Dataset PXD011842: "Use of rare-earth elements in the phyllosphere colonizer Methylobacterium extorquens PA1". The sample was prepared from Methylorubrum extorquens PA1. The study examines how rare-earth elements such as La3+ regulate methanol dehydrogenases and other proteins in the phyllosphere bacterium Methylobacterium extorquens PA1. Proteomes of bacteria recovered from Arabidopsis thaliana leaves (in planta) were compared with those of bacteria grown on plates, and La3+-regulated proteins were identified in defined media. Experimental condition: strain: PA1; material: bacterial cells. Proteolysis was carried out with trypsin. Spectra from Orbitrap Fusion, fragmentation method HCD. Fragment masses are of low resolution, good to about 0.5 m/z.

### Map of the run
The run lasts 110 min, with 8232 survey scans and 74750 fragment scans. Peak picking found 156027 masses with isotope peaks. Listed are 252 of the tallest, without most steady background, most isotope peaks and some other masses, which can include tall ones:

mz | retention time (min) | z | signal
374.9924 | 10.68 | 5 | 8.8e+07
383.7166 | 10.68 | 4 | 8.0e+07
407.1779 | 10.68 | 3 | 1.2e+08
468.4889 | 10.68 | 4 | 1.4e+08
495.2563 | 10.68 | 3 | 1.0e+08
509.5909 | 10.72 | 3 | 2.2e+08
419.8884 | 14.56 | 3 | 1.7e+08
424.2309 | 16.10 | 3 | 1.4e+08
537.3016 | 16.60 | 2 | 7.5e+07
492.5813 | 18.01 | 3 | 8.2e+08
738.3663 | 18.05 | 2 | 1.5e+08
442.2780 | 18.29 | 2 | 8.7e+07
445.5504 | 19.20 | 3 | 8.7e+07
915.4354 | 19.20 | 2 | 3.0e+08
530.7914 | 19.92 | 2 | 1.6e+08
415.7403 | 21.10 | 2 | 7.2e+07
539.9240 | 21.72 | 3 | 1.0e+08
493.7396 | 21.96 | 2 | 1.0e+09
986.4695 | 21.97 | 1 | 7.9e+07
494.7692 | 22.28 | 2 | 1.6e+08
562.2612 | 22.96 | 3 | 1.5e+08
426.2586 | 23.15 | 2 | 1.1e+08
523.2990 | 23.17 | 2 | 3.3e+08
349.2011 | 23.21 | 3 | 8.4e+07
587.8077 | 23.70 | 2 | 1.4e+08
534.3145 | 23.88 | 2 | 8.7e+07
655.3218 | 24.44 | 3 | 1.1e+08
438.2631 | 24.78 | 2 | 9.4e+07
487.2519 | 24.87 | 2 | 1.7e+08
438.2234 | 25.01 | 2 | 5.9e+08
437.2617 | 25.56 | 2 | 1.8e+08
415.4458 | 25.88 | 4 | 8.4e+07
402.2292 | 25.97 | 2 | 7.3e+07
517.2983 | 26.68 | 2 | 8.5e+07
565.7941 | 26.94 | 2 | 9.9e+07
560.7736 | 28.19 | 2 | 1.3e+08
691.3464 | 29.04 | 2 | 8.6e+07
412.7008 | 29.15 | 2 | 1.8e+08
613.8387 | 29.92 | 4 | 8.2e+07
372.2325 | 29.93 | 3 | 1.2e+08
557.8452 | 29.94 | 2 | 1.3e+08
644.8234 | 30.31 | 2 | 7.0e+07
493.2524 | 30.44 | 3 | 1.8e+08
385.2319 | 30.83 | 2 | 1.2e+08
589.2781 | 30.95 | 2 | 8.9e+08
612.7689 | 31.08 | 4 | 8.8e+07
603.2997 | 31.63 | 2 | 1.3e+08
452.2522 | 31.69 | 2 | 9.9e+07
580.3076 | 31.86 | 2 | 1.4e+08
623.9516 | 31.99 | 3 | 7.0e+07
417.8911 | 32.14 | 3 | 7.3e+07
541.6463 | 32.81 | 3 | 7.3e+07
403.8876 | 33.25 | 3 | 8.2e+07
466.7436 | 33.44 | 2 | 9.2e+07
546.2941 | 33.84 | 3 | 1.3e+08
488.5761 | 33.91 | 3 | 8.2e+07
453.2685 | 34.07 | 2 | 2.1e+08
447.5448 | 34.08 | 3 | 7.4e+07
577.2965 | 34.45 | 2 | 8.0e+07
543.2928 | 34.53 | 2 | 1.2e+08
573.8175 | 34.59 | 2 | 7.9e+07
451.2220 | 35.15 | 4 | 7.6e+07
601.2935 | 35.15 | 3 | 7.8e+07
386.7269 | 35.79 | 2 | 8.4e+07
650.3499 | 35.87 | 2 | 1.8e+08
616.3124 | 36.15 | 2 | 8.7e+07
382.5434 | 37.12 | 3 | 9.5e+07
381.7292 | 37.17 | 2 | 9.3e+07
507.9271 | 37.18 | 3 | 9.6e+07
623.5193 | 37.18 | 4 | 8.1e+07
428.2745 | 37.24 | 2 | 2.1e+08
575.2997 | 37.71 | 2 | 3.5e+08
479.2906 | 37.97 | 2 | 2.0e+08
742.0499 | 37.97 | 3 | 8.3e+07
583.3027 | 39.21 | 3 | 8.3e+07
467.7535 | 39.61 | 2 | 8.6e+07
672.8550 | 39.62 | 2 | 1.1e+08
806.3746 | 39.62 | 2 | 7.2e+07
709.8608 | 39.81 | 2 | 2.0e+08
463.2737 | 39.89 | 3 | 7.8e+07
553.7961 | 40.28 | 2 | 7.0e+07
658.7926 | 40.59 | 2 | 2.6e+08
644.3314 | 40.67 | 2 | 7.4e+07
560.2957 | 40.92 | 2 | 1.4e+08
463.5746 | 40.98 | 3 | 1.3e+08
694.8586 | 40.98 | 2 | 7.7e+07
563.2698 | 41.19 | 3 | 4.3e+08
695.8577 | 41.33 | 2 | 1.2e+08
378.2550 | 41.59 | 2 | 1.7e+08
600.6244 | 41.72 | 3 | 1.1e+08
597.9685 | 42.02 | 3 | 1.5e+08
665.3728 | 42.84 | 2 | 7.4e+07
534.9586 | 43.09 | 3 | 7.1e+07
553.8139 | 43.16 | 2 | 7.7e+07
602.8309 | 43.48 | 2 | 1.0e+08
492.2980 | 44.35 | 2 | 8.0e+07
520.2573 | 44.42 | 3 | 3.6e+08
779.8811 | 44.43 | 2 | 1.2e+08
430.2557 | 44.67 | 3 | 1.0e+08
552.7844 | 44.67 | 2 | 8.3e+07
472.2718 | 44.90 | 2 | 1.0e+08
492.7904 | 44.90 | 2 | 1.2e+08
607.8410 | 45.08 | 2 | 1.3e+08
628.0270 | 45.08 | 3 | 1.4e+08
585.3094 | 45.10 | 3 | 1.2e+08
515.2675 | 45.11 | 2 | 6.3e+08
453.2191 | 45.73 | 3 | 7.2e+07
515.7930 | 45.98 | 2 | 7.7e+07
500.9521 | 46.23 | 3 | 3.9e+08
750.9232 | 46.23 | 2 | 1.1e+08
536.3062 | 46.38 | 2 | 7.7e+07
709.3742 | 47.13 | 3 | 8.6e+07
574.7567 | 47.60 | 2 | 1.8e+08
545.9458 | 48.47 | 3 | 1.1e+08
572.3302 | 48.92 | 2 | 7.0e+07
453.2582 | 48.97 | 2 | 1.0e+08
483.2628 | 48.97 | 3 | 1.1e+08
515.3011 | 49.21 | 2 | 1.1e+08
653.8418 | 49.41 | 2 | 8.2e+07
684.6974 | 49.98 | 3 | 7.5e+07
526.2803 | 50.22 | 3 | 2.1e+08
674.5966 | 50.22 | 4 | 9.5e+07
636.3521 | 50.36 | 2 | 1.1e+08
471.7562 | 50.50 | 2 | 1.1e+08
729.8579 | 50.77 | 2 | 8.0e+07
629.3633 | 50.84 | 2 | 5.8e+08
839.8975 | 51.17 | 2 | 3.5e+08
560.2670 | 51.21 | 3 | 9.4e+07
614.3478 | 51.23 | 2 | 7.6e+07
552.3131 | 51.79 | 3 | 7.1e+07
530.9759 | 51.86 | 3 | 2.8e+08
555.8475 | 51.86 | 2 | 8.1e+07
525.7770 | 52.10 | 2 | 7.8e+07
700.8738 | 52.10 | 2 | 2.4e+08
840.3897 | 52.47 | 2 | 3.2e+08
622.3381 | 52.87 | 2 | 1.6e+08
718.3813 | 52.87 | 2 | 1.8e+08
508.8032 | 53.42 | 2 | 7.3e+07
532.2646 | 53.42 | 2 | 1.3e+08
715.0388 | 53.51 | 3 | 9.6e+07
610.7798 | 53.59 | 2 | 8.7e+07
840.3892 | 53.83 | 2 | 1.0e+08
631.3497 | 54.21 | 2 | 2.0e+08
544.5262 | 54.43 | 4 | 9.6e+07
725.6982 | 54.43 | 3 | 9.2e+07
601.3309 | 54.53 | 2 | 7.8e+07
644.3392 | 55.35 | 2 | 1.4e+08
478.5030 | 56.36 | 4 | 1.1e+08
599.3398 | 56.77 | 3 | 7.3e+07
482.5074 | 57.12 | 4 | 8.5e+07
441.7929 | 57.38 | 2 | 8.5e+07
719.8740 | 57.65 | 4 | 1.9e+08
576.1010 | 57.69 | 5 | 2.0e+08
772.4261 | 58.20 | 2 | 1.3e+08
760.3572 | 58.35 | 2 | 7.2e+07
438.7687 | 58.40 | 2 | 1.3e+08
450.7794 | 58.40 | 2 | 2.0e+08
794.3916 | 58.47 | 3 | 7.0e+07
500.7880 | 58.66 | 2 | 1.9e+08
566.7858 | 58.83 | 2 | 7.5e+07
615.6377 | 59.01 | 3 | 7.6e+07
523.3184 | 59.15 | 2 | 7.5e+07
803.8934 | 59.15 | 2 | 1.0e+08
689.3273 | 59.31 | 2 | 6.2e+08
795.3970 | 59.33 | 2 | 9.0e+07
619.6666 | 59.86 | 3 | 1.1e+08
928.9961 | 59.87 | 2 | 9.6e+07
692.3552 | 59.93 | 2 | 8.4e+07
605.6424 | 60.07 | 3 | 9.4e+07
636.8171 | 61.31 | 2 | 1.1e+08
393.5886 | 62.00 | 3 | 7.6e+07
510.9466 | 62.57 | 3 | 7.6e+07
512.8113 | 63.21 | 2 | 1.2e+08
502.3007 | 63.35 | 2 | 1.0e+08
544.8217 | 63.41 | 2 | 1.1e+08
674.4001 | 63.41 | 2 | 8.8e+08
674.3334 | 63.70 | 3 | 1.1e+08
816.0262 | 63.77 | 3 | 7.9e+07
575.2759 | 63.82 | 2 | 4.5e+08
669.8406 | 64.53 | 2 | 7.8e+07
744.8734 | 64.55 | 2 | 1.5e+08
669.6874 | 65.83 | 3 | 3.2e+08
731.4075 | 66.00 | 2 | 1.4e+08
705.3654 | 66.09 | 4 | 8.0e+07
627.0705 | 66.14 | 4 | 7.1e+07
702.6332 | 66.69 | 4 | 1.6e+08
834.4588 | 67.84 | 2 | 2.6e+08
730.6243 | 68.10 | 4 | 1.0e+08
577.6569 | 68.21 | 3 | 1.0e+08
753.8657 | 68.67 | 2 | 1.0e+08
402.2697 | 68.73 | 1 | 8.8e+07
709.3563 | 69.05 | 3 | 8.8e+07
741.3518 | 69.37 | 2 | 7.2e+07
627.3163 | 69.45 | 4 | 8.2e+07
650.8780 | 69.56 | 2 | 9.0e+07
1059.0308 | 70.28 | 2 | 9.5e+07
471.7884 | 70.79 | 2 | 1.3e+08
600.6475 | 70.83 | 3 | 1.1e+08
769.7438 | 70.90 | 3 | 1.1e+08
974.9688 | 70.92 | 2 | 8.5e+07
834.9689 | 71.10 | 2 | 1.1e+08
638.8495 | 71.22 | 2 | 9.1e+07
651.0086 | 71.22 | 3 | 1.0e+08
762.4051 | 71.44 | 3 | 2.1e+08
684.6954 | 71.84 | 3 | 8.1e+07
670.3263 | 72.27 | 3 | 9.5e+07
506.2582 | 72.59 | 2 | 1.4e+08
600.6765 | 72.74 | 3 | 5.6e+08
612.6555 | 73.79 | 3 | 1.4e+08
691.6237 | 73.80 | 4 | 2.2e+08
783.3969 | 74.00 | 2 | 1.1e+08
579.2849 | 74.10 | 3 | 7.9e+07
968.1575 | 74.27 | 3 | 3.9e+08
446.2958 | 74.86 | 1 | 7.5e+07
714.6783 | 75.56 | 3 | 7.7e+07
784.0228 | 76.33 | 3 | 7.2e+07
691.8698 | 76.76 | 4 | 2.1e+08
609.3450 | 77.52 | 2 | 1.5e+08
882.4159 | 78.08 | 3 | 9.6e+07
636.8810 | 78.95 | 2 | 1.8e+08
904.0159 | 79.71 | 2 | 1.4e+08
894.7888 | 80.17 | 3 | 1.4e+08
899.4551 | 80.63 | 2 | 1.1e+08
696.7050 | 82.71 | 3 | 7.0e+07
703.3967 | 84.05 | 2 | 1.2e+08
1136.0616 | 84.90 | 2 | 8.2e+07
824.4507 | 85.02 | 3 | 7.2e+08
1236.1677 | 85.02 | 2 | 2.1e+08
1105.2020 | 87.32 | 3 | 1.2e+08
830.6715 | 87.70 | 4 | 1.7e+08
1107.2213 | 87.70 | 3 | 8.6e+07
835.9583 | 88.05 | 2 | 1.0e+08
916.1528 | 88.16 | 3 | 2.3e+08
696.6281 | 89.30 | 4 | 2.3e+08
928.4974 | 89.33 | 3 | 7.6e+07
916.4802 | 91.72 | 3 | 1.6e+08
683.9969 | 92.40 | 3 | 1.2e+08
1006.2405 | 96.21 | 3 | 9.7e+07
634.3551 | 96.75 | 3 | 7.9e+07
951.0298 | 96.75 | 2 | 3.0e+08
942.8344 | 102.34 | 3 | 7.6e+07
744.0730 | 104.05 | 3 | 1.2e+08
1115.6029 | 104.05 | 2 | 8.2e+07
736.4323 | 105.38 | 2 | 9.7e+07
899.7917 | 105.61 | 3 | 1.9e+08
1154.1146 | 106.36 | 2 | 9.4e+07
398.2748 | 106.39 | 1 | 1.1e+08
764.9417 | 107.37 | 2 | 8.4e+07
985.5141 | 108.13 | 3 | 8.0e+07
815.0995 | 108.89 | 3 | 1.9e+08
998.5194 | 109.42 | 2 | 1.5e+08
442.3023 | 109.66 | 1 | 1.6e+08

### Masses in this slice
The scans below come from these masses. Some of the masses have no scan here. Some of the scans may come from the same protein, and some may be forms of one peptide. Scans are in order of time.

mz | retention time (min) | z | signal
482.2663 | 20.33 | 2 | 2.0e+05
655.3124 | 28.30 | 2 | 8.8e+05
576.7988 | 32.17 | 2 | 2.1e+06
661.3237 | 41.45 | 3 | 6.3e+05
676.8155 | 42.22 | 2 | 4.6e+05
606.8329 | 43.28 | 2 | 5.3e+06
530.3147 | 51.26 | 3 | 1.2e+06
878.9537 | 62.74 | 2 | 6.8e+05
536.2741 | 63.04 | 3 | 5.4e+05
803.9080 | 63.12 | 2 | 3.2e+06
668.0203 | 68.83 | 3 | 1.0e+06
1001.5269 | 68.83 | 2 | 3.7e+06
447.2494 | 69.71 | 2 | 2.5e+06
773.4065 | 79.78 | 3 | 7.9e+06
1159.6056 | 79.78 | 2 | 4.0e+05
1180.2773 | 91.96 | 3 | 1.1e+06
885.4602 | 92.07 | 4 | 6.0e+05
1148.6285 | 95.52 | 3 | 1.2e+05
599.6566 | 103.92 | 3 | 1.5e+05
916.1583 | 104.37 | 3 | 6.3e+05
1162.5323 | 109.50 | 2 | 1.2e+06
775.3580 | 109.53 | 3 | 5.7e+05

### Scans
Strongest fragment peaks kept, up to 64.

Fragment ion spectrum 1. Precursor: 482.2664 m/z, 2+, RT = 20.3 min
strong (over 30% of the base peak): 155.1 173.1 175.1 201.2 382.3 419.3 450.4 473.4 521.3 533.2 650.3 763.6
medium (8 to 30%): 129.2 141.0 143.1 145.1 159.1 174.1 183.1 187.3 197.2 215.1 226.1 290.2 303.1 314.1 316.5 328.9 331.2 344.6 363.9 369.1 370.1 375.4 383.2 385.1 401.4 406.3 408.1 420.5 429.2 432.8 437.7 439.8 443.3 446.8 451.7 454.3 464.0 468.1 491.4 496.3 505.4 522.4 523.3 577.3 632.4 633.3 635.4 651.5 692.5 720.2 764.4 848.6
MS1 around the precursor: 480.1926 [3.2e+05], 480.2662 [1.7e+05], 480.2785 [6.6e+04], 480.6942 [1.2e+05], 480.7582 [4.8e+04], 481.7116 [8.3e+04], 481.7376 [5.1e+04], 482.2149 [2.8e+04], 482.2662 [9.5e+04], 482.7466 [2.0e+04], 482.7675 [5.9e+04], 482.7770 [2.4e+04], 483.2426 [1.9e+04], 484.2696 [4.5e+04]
Fragment matches: 303.1 -> y2, 450.4 -> y3, 521.3 -> y4, 650.3 -> y5, 763.6 -> y6, 382.3 -> y6++, 201.2 -> b2, 314.1 -> b3, 443.3 -> b4, 129.2 -> y1-H2O, 632.4 -> y5-H2O, 183.1 -> b2-H2O, 496.3 -> b5-H2O, 173.1 -> a2, 473.4 -> precursor-H2O++, 522.4 -> y4 isotope, 651.5 -> y5 isotope, 764.4 -> y6 isotope
Sequences that fit:
- AEIEAFRK - 0.95

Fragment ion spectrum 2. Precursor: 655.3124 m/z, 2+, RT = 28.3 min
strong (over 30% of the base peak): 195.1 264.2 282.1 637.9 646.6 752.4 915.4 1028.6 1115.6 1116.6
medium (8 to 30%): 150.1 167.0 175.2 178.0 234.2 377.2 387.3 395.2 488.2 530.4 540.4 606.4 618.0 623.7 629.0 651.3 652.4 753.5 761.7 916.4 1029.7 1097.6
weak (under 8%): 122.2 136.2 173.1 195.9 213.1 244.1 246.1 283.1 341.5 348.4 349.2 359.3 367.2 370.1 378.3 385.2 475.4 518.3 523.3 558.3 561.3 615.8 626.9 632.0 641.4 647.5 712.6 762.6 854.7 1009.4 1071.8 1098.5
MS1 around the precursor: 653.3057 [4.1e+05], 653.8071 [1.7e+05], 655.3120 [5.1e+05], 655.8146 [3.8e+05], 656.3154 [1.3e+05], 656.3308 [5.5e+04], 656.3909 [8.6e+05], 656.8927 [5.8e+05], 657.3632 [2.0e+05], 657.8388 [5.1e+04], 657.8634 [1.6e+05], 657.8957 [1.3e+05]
Fragment matches: 175.2 -> y1, 387.3 -> y3, 488.2 -> y4, 651.3 -> y5, 752.4 -> y6, 915.4 -> y7, 1028.6 -> y8, 1115.6 -> y9, 626.9 -> y10++, 195.1 -> b2, 282.1 -> b3, 395.2 -> b4, 558.3 -> b5, 1097.6 -> y9-H2O, 618.0 -> y10-H2O++, 264.2 -> b3-H2O, 377.2 -> b4-H2O, 540.4 -> b5-H2O, 641.4 -> b6-H2O, 167.0 -> a2, 367.2 -> a4, 646.6 -> precursor-H2O++, 136.2 -> imm(Y), 378.3 -> b4-H2O isotope, 652.4 -> y5 isotope, 753.5 -> y6 isotope, 916.4 -> y7 isotope, 1029.7 -> y8 isotope, 1116.6 -> y9 isotope
Sequences that fit:
- GHSLYTYTPDR - 0.99

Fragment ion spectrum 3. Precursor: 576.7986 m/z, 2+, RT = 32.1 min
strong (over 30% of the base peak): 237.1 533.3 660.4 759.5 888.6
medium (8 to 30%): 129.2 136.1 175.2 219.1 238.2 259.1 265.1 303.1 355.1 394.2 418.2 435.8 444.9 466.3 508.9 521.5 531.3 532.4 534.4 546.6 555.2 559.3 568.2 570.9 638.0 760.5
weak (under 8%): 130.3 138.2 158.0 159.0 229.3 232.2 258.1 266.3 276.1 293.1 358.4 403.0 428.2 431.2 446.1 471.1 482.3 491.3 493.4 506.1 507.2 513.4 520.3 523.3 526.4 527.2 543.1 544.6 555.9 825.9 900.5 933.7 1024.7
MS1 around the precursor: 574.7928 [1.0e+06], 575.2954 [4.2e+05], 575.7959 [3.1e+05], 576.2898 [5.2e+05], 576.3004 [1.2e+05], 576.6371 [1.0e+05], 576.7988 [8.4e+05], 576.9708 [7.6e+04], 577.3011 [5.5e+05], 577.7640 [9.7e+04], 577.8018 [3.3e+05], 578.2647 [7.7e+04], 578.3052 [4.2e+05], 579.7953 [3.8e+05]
Fragment matches: no ion series assigned
Sequences that fit: unassigned

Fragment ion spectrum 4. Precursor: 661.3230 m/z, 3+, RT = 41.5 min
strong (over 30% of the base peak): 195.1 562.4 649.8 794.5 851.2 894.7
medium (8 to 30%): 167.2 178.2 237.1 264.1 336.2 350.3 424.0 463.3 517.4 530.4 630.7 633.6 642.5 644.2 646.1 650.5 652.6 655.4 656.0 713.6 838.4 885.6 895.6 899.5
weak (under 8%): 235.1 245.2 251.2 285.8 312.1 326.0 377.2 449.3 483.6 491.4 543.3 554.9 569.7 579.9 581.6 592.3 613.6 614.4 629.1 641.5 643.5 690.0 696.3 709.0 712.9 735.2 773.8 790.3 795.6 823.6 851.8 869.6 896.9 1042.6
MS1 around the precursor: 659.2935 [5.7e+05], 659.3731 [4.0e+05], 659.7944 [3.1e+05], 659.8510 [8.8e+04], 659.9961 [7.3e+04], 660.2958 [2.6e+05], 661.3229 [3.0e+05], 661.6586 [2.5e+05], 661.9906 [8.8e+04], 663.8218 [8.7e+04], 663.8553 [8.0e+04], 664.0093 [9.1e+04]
Fragment matches: 491.4 -> y4, 712.9 -> y12++, 794.5 -> y13++, 851.2 -> y14++, 894.7 -> y15++, 642.5 -> y16+++, 195.1 -> b2, 646.1 -> b11++, 885.6 -> y15-H2O++, 264.1 -> b3-H2O, 377.2 -> b4-H2O, 167.2 -> a2, 530.4 -> y9++ or a5, 655.4 -> precursor-H2O+++
Sequences that fit:
- GHSLYTYTPDRLSMQGR - 0.99

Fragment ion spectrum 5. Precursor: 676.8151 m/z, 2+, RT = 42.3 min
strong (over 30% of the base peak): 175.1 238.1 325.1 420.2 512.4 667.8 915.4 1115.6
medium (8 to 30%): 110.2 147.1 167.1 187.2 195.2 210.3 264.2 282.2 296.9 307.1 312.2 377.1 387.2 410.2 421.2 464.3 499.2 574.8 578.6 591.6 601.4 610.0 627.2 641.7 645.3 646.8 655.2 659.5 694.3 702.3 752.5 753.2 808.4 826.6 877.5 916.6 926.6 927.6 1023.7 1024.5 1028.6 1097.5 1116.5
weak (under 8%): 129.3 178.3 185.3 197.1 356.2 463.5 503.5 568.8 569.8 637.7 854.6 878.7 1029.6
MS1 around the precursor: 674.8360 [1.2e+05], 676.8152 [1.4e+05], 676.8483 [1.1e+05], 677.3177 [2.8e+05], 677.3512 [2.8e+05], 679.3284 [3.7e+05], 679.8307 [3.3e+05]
Relative to scan 2, the neutral mass is about 43.01 Da heavier. Recurring here: that scan's y1, y3, y6, y7, y8 and y9. Moved by the same mass: scan 2's b2 to 238.1, b3 to 325.1, b5 to 601.4.
Fragment matches: 175.1 -> y1, 387.2 -> y3, 752.5 -> y6, 915.4 -> y7, 1028.6 -> y8, 1115.6 -> y9, 238.1 -> b2, 325.1 -> b3, 601.4 -> b5, 702.3 -> b6, 1097.5 -> y9-H2O, 307.1 -> b3-H2O, 420.2 -> b4-H2O, 410.2 -> a4, 667.8 -> precursor-H2O++, 110.2 -> imm(H), 421.2 -> b4-H2O isotope, 916.6 -> y7 isotope, 1029.6 -> y8 isotope, 1116.5 -> y9 isotope
Sequences that fit:
- [Carbamyl]-GHSLYTYTPDR - 0.85
- other - 0.15

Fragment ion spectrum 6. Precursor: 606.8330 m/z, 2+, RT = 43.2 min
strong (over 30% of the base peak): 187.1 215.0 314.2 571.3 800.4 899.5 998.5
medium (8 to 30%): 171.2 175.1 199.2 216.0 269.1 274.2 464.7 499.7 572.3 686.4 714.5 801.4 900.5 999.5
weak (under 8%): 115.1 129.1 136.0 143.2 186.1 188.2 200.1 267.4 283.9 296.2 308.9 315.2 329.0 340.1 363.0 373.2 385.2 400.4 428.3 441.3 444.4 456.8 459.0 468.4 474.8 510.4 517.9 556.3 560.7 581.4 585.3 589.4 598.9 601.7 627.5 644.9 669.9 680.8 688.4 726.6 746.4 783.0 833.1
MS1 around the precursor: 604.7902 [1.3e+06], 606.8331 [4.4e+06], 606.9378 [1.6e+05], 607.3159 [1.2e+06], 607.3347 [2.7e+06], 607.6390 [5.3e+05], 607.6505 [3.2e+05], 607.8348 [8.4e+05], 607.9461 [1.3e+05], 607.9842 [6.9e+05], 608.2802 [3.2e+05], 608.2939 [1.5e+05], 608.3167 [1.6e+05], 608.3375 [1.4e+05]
Fragment matches: 175.1 -> y1, 274.2 -> y2, 571.3 -> y5, 686.4 -> y6, 800.4 -> y7, 899.5 -> y8, 998.5 -> y9, 499.7 -> y9++, 556.3 -> y10++, 215.0 -> b2, 314.2 -> b3, 296.2 -> b3-H2O, 187.1 -> a2, 572.3 -> y5 isotope, 801.4 -> y7 isotope, 900.5 -> y8 isotope, 999.5 -> y9 isotope
Sequences that fit:
- TLVVNDPAEVR - 0.99

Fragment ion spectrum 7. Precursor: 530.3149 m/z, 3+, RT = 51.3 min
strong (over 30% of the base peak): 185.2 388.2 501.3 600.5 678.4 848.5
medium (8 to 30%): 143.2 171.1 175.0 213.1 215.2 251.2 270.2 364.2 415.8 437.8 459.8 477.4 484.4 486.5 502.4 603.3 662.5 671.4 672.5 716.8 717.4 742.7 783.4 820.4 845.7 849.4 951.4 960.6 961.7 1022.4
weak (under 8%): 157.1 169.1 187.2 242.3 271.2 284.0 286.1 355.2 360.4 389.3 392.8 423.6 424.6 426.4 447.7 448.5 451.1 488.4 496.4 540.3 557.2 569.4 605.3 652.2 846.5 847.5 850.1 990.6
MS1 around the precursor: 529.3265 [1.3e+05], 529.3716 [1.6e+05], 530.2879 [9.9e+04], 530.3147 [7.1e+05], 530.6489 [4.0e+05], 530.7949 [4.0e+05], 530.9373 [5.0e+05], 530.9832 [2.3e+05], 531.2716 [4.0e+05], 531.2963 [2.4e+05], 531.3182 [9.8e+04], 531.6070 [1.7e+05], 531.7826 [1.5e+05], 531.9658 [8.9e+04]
Fragment matches: 175.0 -> y1, 388.2 -> y4, 501.3 -> y5, 600.5 -> y6, 671.4 -> y7, 742.7 -> y8, 557.2 -> y12++, 251.2 -> b2, 364.2 -> b3, 477.4 -> b4, 605.3 -> b5, 662.5 -> b6, 360.4 -> b7++, 847.5 -> b8, 459.8 -> b9++, 486.5 -> b10-H2O++, 484.4 -> y5-NH3 or y11-NH3++, 389.3 -> y4 isotope, 502.4 -> y5 isotope
Sequences that fit:
- IHLLQGGQAAVIGGVR - 0.99

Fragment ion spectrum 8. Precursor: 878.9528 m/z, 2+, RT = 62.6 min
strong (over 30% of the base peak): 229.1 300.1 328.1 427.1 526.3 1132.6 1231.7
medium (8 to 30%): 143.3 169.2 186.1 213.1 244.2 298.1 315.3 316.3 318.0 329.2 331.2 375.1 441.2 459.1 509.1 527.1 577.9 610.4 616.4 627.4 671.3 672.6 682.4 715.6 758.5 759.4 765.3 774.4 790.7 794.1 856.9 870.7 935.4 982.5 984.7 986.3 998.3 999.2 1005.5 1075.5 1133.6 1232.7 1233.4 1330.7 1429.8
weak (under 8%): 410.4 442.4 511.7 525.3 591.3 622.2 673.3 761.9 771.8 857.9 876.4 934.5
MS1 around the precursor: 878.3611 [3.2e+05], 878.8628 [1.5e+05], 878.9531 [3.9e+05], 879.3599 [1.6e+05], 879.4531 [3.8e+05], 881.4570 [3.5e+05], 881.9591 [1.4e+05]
Fragment matches: no ion series assigned
Sequences that fit: no reliable match

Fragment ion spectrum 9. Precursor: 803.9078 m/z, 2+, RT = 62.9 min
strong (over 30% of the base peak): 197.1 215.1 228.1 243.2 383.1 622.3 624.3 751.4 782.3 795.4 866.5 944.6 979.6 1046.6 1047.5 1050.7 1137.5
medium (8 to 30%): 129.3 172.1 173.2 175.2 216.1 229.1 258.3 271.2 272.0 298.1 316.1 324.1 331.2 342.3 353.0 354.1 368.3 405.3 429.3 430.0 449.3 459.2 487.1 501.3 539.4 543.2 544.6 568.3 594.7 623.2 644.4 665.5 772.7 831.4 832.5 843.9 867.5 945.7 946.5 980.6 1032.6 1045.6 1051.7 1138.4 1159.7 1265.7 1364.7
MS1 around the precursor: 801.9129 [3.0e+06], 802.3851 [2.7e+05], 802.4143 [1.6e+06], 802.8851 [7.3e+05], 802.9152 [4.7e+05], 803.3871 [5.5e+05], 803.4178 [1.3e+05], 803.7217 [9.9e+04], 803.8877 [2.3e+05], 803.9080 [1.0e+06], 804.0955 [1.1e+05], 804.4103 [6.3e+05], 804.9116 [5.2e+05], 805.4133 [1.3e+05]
Fragment matches: 175.2 -> y1, 331.2 -> y3, 459.2 -> y5, 622.3 -> y6, 751.4 -> y7, 866.5 -> y8, 979.6 -> y9, 1050.7 -> y10, 1137.5 -> y11, 1265.7 -> y12, 1364.7 -> y13, 243.2 -> b2, 342.3 -> b3, 1032.6 -> y10-H2O, 324.1 -> b3-H2O, 539.4 -> b5-H2O, 215.1 -> a2, 623.2 -> y6 isotope, 867.5 -> y8 isotope, 980.6 -> y9 isotope, 1051.7 -> y10 isotope, 1138.4 -> y11 isotope
Sequences that fit:
- EIVQSALDEYGAGVR - 0.99

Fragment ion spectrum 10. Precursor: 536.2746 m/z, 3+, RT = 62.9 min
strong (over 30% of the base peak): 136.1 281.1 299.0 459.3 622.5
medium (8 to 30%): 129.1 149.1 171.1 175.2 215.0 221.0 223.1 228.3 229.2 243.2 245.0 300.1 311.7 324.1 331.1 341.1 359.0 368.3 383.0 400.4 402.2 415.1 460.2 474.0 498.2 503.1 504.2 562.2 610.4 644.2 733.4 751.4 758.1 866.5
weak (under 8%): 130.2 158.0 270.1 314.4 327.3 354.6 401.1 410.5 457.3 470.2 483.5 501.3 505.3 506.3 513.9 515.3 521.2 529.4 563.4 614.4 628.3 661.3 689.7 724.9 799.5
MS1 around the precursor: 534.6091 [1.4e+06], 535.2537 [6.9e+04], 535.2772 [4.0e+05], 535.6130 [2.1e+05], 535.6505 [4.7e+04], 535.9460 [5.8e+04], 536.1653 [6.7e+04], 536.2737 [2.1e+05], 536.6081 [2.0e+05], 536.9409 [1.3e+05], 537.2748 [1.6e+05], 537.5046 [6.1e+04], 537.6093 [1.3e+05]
Same neutral mass as scan 9, at another charge and at about the same time. The peaks in common include that scan's b2, y1, y5, y6, y7 and y8.
Fragment matches: 175.2 -> y1, 402.2 -> y4, 459.3 -> y5, 622.5 -> y6, 311.7 -> y6++, 751.4 -> y7, 866.5 -> y8, 243.2 -> b2, 470.2 -> b4, 628.3 -> b6, 610.4 -> b6-H2O, 136.1 -> imm(Y), 460.2 -> y5 isotope
Sequences that fit:
- EIVQSALDEYGAGVR - 0.99

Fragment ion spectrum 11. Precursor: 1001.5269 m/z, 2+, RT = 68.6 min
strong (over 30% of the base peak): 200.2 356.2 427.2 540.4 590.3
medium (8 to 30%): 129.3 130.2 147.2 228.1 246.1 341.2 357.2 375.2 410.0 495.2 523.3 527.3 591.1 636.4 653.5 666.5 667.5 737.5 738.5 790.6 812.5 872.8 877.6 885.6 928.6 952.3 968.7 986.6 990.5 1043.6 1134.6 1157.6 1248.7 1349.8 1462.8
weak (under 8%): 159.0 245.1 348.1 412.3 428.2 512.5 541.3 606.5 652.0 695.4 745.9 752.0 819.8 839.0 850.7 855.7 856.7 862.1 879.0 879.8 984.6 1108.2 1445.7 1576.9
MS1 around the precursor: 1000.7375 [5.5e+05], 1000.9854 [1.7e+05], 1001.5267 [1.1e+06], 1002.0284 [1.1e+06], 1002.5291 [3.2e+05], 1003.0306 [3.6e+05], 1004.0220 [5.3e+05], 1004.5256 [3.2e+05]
Fragment matches: 147.2 -> y1, 246.1 -> y2, 375.2 -> y3, 590.3 -> y5, 790.6 -> y7, 877.6 -> y8, 1134.6 -> y10, 1248.7 -> y11, 1349.8 -> y12, 1462.8 -> y13, 228.1 -> b2, 356.2 -> b3, 427.2 -> b4, 540.4 -> b5, 653.5 -> b6, 129.3 -> y1-H2O, 666.5 -> y12-H2O++, 1445.7 -> y13-NH3, 523.3 -> b5-NH3, 636.4 -> b6-NH3, 737.5 -> b7-NH3, 850.7 -> b8-H2O, 200.2 -> a2, 512.5 -> a5, 357.2 -> b3 isotope, 428.2 -> b4 isotope, 541.3 -> b5 isotope, 591.1 -> y5 isotope
Sequences that fit:
- NIQAILTNEQSSISQEVK - 0.99

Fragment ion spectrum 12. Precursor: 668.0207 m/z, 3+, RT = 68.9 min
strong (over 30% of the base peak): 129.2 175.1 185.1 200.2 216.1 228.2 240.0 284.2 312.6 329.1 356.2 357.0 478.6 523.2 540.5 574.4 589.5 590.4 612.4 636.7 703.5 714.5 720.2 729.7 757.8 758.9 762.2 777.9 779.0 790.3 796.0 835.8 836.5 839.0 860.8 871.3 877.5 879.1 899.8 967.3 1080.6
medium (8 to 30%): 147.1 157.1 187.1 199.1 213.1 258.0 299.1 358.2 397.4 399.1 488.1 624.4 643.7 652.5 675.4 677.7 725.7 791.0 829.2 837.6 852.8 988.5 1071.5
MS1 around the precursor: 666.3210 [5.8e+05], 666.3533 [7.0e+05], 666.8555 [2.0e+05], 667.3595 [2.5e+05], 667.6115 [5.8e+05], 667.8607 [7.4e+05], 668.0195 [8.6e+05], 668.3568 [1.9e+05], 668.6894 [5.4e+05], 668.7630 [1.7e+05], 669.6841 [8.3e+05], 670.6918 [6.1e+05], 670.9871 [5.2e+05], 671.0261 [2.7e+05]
Same neutral mass as scan 11, in a different charge state and at about the same time. The peaks in common include scan 11's b2, b3, y1, y5 and y8.
Fragment matches: 147.1 -> y1, 590.4 -> y5, 703.5 -> y6, 877.5 -> y8, 675.4 -> y12++, 228.2 -> b2, 356.2 -> b3, 879.1 -> b16++, 129.2 -> y1-H2O, 988.5 -> y9-NH3, 200.2 -> a2
Sequences that fit:
- NIQAILTNEQSSISQEVK - 0.99

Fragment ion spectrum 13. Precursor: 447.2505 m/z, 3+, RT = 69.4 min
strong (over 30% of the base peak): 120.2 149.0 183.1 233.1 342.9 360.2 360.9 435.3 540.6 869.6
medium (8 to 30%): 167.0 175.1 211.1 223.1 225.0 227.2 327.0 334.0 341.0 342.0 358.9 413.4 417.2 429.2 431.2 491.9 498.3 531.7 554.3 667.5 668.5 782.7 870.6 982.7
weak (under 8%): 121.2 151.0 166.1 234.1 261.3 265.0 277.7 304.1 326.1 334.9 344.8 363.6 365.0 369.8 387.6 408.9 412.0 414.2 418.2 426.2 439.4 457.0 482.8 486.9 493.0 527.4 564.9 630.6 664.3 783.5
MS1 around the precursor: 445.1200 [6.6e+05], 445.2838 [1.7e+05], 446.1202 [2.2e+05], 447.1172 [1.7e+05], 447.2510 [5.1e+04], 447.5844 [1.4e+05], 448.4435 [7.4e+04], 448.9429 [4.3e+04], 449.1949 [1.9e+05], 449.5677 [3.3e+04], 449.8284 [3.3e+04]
Fragment matches: 175.1 -> y1, 304.1 -> y2, 417.2 -> y3, 554.3 -> y4, 277.7 -> y4++, 667.5 -> y5, 782.7 -> y6, 869.6 -> y7, 435.3 -> y7++, 982.7 -> y8, 491.9 -> y8++, 540.6 -> y9++, 360.9 -> y9+++, 261.3 -> b2, 233.1 -> a2, 120.2 -> imm(F), 418.2 -> y3 isotope, 870.6 -> y7 isotope
Sequences that fit:
- LFPLSDLHLER - 0.99

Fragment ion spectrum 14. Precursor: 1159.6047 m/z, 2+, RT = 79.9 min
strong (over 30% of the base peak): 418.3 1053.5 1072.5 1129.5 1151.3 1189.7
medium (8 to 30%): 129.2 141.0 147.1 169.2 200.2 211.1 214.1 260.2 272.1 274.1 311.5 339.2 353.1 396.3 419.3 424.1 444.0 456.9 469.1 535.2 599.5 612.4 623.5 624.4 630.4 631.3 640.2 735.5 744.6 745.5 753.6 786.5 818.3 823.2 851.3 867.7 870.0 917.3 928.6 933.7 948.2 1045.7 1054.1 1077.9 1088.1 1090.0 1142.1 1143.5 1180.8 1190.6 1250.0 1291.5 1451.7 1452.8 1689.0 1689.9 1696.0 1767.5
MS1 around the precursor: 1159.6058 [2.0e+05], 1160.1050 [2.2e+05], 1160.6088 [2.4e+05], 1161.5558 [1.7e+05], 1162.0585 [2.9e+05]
Fragment matches: 147.1 -> y1, 260.2 -> y2, 418.3 -> y4, 630.4 -> y6, 744.6 -> y7, 928.6 -> y9, 1189.7 -> y11, 1451.7 -> y13, 1696.0 -> y15, 948.2 -> y17++, 1053.5 -> y19++, 214.1 -> b2, 311.5 -> b3, 424.1 -> b4, 623.5 -> b6, 867.7 -> b8, 1129.5 -> b10, 1689.0 -> b15, 129.2 -> y1-H2O, 612.4 -> y6-H2O, 535.2 -> b5-NH3, 735.5 -> b7-NH3, 396.3 -> a4, 419.3 -> y4 isotope, 631.3 -> y6 isotope, 745.5 -> y7 isotope, 1190.6 -> y11 isotope, 1452.8 -> y13 isotope, 1689.9 -> b15 isotope
Sequences that fit:
- VNPLKAEDYVFNLANPDGTIK - 0.99

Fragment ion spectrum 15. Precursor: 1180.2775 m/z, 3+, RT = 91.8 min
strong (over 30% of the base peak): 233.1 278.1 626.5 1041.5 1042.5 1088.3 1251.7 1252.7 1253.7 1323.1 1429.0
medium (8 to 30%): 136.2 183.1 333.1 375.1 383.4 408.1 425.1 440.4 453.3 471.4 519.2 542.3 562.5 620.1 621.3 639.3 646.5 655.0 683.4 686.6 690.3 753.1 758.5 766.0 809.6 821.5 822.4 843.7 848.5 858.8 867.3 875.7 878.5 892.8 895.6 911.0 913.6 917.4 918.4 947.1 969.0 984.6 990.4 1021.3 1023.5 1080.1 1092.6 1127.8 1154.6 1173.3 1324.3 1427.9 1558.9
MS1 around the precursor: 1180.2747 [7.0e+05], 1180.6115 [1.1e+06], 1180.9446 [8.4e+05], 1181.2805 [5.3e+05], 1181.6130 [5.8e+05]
Fragment matches: 690.3 -> y7, 821.5 -> y8, 984.6 -> y9, 1041.5 -> y10, 1154.6 -> y11, 1251.7 -> y12, 626.5 -> y12++, 758.5 -> y22+++, 1323.1 -> y26++, 1427.9 -> y28++, 278.1 -> b2, 425.1 -> b3, 1088.3 -> b20++, 1023.5 -> y10-H2O, 408.1 -> b3-NH3, 136.2 -> imm(Y), 1252.7 -> y12 isotope
Sequences that fit:
- YNFPYPIGSVQKPNVGIVNSIPIGYMAAGNTTR - 0.90

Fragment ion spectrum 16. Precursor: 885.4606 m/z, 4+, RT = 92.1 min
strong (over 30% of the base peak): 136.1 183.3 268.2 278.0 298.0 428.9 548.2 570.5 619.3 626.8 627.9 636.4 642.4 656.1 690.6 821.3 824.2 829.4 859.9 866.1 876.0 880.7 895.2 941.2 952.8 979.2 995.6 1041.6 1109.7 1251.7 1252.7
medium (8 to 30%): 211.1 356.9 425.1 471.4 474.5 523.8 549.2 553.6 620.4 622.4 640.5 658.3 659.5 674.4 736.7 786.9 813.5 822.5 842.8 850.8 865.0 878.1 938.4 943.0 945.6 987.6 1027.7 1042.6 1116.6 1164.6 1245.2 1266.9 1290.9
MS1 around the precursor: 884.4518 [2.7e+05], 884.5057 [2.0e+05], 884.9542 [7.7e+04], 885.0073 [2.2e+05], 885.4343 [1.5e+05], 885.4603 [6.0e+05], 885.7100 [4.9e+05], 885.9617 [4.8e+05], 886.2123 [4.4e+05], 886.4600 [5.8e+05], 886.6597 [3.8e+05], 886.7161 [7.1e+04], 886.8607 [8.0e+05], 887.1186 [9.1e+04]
Same neutral mass as scan 15, at another charge and at about the same time. The peaks in common include scan 15's b2, b3, y7, y8, y10 and y12.
Fragment matches: 548.2 -> y5, 619.3 -> y6, 690.6 -> y7, 821.3 -> y8, 1041.6 -> y10, 1251.7 -> y12, 278.0 -> b2, 425.1 -> b3, 938.4 -> b17++, 987.6 -> b18++, 136.1 -> imm(Y), 549.2 -> y5 isotope, 1042.6 -> y10 isotope
Sequences that fit:
- YNFPYPIGSVQKPNVGIVNSIPIGYMAAGNTTR - 0.90

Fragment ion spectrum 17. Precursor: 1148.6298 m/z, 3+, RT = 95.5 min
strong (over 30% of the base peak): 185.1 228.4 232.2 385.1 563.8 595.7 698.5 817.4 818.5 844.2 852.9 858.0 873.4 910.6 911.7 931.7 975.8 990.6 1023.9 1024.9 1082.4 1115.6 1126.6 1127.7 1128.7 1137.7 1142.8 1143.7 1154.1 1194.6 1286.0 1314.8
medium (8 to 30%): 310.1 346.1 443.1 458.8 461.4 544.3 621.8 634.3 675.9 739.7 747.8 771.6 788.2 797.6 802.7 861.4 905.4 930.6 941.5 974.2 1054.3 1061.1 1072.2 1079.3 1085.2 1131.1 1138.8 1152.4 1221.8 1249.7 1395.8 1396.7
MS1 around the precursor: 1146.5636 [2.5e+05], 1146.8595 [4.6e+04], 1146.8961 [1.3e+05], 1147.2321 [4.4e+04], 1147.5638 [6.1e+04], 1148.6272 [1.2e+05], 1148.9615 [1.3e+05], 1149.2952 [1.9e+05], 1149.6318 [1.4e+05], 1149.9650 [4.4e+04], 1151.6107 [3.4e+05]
Fragment matches: 232.2 -> y2, 817.4 -> y7, 930.6 -> y8, 1126.6 -> y10, 563.8 -> y10++, 1395.8 -> y13, 975.8 -> y20++, 1154.1 -> y24++, 1115.6 -> y34+++, 698.5 -> b7, 910.6 -> b9, 634.3 -> b12++, 747.8 -> b15++, 861.4 -> b18++, 1024.9 -> b22++, 1249.7 -> b12-NH3, 797.6 -> b8 or b16++, 1142.8 -> precursor-H2O+++, 818.5 -> y7 isotope, 1127.7 -> y10 isotope, 1396.7 -> y13 isotope
Sequences that fit:
- VLGSVNKVIIDQNGGVAGANAAGVLPVLPLMEN[Deamidated]GR - 0.75
- other - 0.25

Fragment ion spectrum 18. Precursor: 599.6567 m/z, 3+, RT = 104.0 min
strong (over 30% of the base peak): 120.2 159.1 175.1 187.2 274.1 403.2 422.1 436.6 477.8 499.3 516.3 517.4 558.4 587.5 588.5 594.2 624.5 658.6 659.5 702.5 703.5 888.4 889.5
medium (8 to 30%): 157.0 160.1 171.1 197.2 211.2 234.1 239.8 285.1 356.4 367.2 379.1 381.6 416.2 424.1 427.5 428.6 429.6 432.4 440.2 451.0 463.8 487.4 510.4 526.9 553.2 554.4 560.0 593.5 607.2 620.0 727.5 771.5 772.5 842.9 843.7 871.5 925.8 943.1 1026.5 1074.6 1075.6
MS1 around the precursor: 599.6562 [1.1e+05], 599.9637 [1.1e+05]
Fragment matches: 175.1 -> y1, 274.1 -> y2, 403.2 -> y3, 516.3 -> y4, 702.5 -> y6, 888.4 -> y7, 1074.6 -> y9, 842.9 -> y16++, 171.1 -> b2, 440.2 -> b5, 553.2 -> b6, 624.5 -> b7, 157.0 -> y1-H2O, 871.5 -> y7-NH3, 587.5 -> y5 or y10++, 159.1 -> imm(W), 517.4 -> y4 isotope, 703.5 -> y6 isotope, 889.5 -> y7 isotope, 1075.6 -> y9 isotope
Sequences that fit:
- LGGPDLAVSVWDAIEVR - 0.99

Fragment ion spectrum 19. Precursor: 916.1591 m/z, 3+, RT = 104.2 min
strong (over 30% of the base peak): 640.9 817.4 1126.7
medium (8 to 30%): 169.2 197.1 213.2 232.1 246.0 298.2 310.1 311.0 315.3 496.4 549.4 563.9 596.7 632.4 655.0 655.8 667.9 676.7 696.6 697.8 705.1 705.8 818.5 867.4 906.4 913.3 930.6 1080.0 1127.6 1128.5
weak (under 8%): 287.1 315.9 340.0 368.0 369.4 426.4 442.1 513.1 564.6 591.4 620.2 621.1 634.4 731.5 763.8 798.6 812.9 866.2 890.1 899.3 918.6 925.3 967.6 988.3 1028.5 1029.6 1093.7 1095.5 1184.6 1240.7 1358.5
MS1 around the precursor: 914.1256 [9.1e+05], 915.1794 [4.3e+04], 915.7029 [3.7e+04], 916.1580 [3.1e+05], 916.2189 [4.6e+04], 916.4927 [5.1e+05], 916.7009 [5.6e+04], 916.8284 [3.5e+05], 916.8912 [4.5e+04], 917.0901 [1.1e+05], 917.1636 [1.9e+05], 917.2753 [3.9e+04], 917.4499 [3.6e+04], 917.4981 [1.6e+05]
Fragment matches: 232.1 -> y2, 817.4 -> y7, 930.6 -> y8, 1029.6 -> y9, 1126.7 -> y10, 563.9 -> y10++, 213.2 -> b2, 967.6 -> b10, 1095.5 -> b12, 640.9 -> b14++, 676.7 -> b15++, 705.1 -> b16++, 298.2 -> a3, 818.5 -> y7 isotope, 1127.6 -> y10 isotope
Sequences that fit:
- VIIDQNGGVAGANAAGVLPVLPLMEN[Deamidated]GR - 0.80
- other - 0.20

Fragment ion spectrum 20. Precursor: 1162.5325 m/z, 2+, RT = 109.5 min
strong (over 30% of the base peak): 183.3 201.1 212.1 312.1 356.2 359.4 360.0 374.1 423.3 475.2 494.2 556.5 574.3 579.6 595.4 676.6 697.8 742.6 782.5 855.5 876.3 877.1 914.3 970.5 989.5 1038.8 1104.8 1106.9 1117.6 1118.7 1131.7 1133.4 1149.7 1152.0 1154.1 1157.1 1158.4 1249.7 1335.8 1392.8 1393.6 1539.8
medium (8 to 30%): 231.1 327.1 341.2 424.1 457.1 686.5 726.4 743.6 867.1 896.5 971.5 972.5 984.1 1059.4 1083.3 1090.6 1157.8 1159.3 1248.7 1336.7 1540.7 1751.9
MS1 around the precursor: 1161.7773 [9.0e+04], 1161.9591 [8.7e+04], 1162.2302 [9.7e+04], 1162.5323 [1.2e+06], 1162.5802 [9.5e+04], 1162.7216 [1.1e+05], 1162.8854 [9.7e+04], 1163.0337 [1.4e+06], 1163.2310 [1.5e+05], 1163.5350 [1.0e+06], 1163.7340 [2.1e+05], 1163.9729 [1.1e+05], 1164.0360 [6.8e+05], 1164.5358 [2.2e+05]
Fragment matches: 423.3 -> y3, 494.2 -> y4, 595.4 -> y5, 742.6 -> y6, 855.5 -> y7, 970.5 -> y8, 1117.6 -> y9, 1248.7 -> y10, 1335.8 -> y11, 1392.8 -> y12, 1539.8 -> y13, 876.3 -> y15++, 201.1 -> b2, 574.3 -> b5, 989.5 -> b9, 867.1 -> y15-H2O++, 183.3 -> b2-H2O, 972.5 -> b9-NH3, 1059.4 -> b10-NH3, 424.1 -> y3 isotope, 743.6 -> y6 isotope, 1118.7 -> y9 isotope, 1393.6 -> y12 isotope, 1540.7 -> y13 isotope
Sequences that fit:
- VTEEDPNFGSMFDLFTATFR - 0.99

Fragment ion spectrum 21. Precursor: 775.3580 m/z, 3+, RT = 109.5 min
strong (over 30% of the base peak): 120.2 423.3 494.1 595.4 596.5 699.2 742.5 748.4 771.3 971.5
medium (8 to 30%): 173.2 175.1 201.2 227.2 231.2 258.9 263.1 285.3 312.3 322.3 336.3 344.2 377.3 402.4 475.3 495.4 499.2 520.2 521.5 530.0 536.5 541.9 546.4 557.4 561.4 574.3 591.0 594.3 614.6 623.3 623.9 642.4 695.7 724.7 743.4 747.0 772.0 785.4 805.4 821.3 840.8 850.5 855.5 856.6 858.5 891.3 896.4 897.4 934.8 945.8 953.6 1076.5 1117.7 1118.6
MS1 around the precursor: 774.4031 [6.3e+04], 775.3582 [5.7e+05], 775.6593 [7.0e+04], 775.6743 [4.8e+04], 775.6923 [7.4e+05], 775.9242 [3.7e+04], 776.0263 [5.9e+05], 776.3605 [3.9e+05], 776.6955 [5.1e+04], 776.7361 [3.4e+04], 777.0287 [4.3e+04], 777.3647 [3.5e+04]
The same neutral mass as scan 20, at another charge and at about the same time. Shared peaks include scan 20's b2, b5, y3, y4, y5, y6, y7 and y9.
Fragment matches: 175.1 -> y1, 322.3 -> y2, 423.3 -> y3, 494.1 -> y4, 595.4 -> y5, 742.5 -> y6, 855.5 -> y7, 1117.7 -> y9, 201.2 -> b2, 574.3 -> b5, 785.4 -> b7, 1076.5 -> b10, 971.5 -> b9-H2O, 530.0 -> b10-H2O++, 173.2 -> a2, 120.2 -> imm(F), 596.5 -> y5 isotope, 743.4 -> y6 isotope, 1118.6 -> y9 isotope
Sequences that fit:
- VTEEDPNFGSMFDLFTATFR - 0.99

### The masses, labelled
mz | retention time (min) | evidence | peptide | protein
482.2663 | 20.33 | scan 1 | AEIEAFRK | gshB
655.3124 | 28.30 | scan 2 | GHSLYTYTPDR | gshB
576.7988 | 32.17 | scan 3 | unlabelled | -
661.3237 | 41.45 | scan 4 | GHSLYTYTPDRLSMQGR | gshB
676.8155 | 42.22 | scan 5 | [Carbamyl]-GHSLYTYTPDR | gshB
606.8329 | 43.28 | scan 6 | TLVVNDPAEVR | gshB
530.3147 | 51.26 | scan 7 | IHLLQGGQAAVIGGVR | Putative metallophosphoesterase (A0A2N9ANX0)
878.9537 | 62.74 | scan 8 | unlabelled | -
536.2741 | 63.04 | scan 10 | EIVQSALDEYGAGVR | Protein HflK (A0A1S1PE74)
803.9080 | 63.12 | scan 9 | EIVQSALDEYGAGVR | Protein HflK (A0A1S1PE74)
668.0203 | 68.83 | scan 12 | NIQAILTNEQSSISQEVK | Protein HflK (A0A1S1PE74)
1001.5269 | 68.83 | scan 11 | NIQAILTNEQSSISQEVK | Protein HflK (A0A1S1PE74)
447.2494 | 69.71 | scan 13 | LFPLSDLHLER | Putative metallophosphoesterase (A0A2N9ANX0)
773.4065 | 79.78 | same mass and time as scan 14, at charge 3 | VNPLKAEDYVFNLANPDGTIK | Protein HflK (A0A1S1PE74)
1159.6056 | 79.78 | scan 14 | VNPLKAEDYVFNLANPDGTIK | Protein HflK (A0A1S1PE74)
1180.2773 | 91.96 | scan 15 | YNFPYPIGSVQKPNVGIVNSIPIGYMAAGNTTR | Protein HflK (A0A1S1PE74)
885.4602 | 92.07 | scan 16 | YNFPYPIGSVQKPNVGIVNSIPIGYMAAGNTTR | Protein HflK (A0A1S1PE74)
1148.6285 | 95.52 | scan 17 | VLGSVNKVIIDQNGGVAGANAAGVLPVLPLMEN[Deamidated]GR (uncertain) | Protein HflK (A0A1S1PE74), if the peptide is right
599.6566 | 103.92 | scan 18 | LGGPDLAVSVWDAIEVR | gshB
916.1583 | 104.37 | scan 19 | VIIDQNGGVAGANAAGVLPVLPLMEN[Deamidated]GR (uncertain) | Protein HflK (A0A1S1PE74), if the peptide is right
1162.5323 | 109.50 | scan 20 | VTEEDPNFGSMFDLFTATFR | gshB
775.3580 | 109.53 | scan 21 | VTEEDPNFGSMFDLFTATFR | gshB

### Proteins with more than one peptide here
- Scans 1, 2, 4, 5, 6, 18, 20 and 21: 6 peptides of Glutathione synthetase (gshB, A0AAX3WL19, Methylorubrum extorquens). These scans cover residues 33-49, 110-120, 145-152, 173-192 and 295-311 of its 320 residues.
- Scans 7 and 13: 2 peptides of Putative metallophosphoesterase (TK0001_2258, A0A2N9ANX0, Methylorubrum extorquens). These scans cover residues 4-14 and 97-112 of its 282 residues.
- Scans 9, 10, 11, 12, 14, 15 and 16: 4 peptides of Protein HflK (BK022_00535, A0A1S1PE74, Methylorubrum extorquens). These scans cover residues 110-142, 170-190 and 205-237 of its 382 residues. Scans 17 and 19 may belong here too.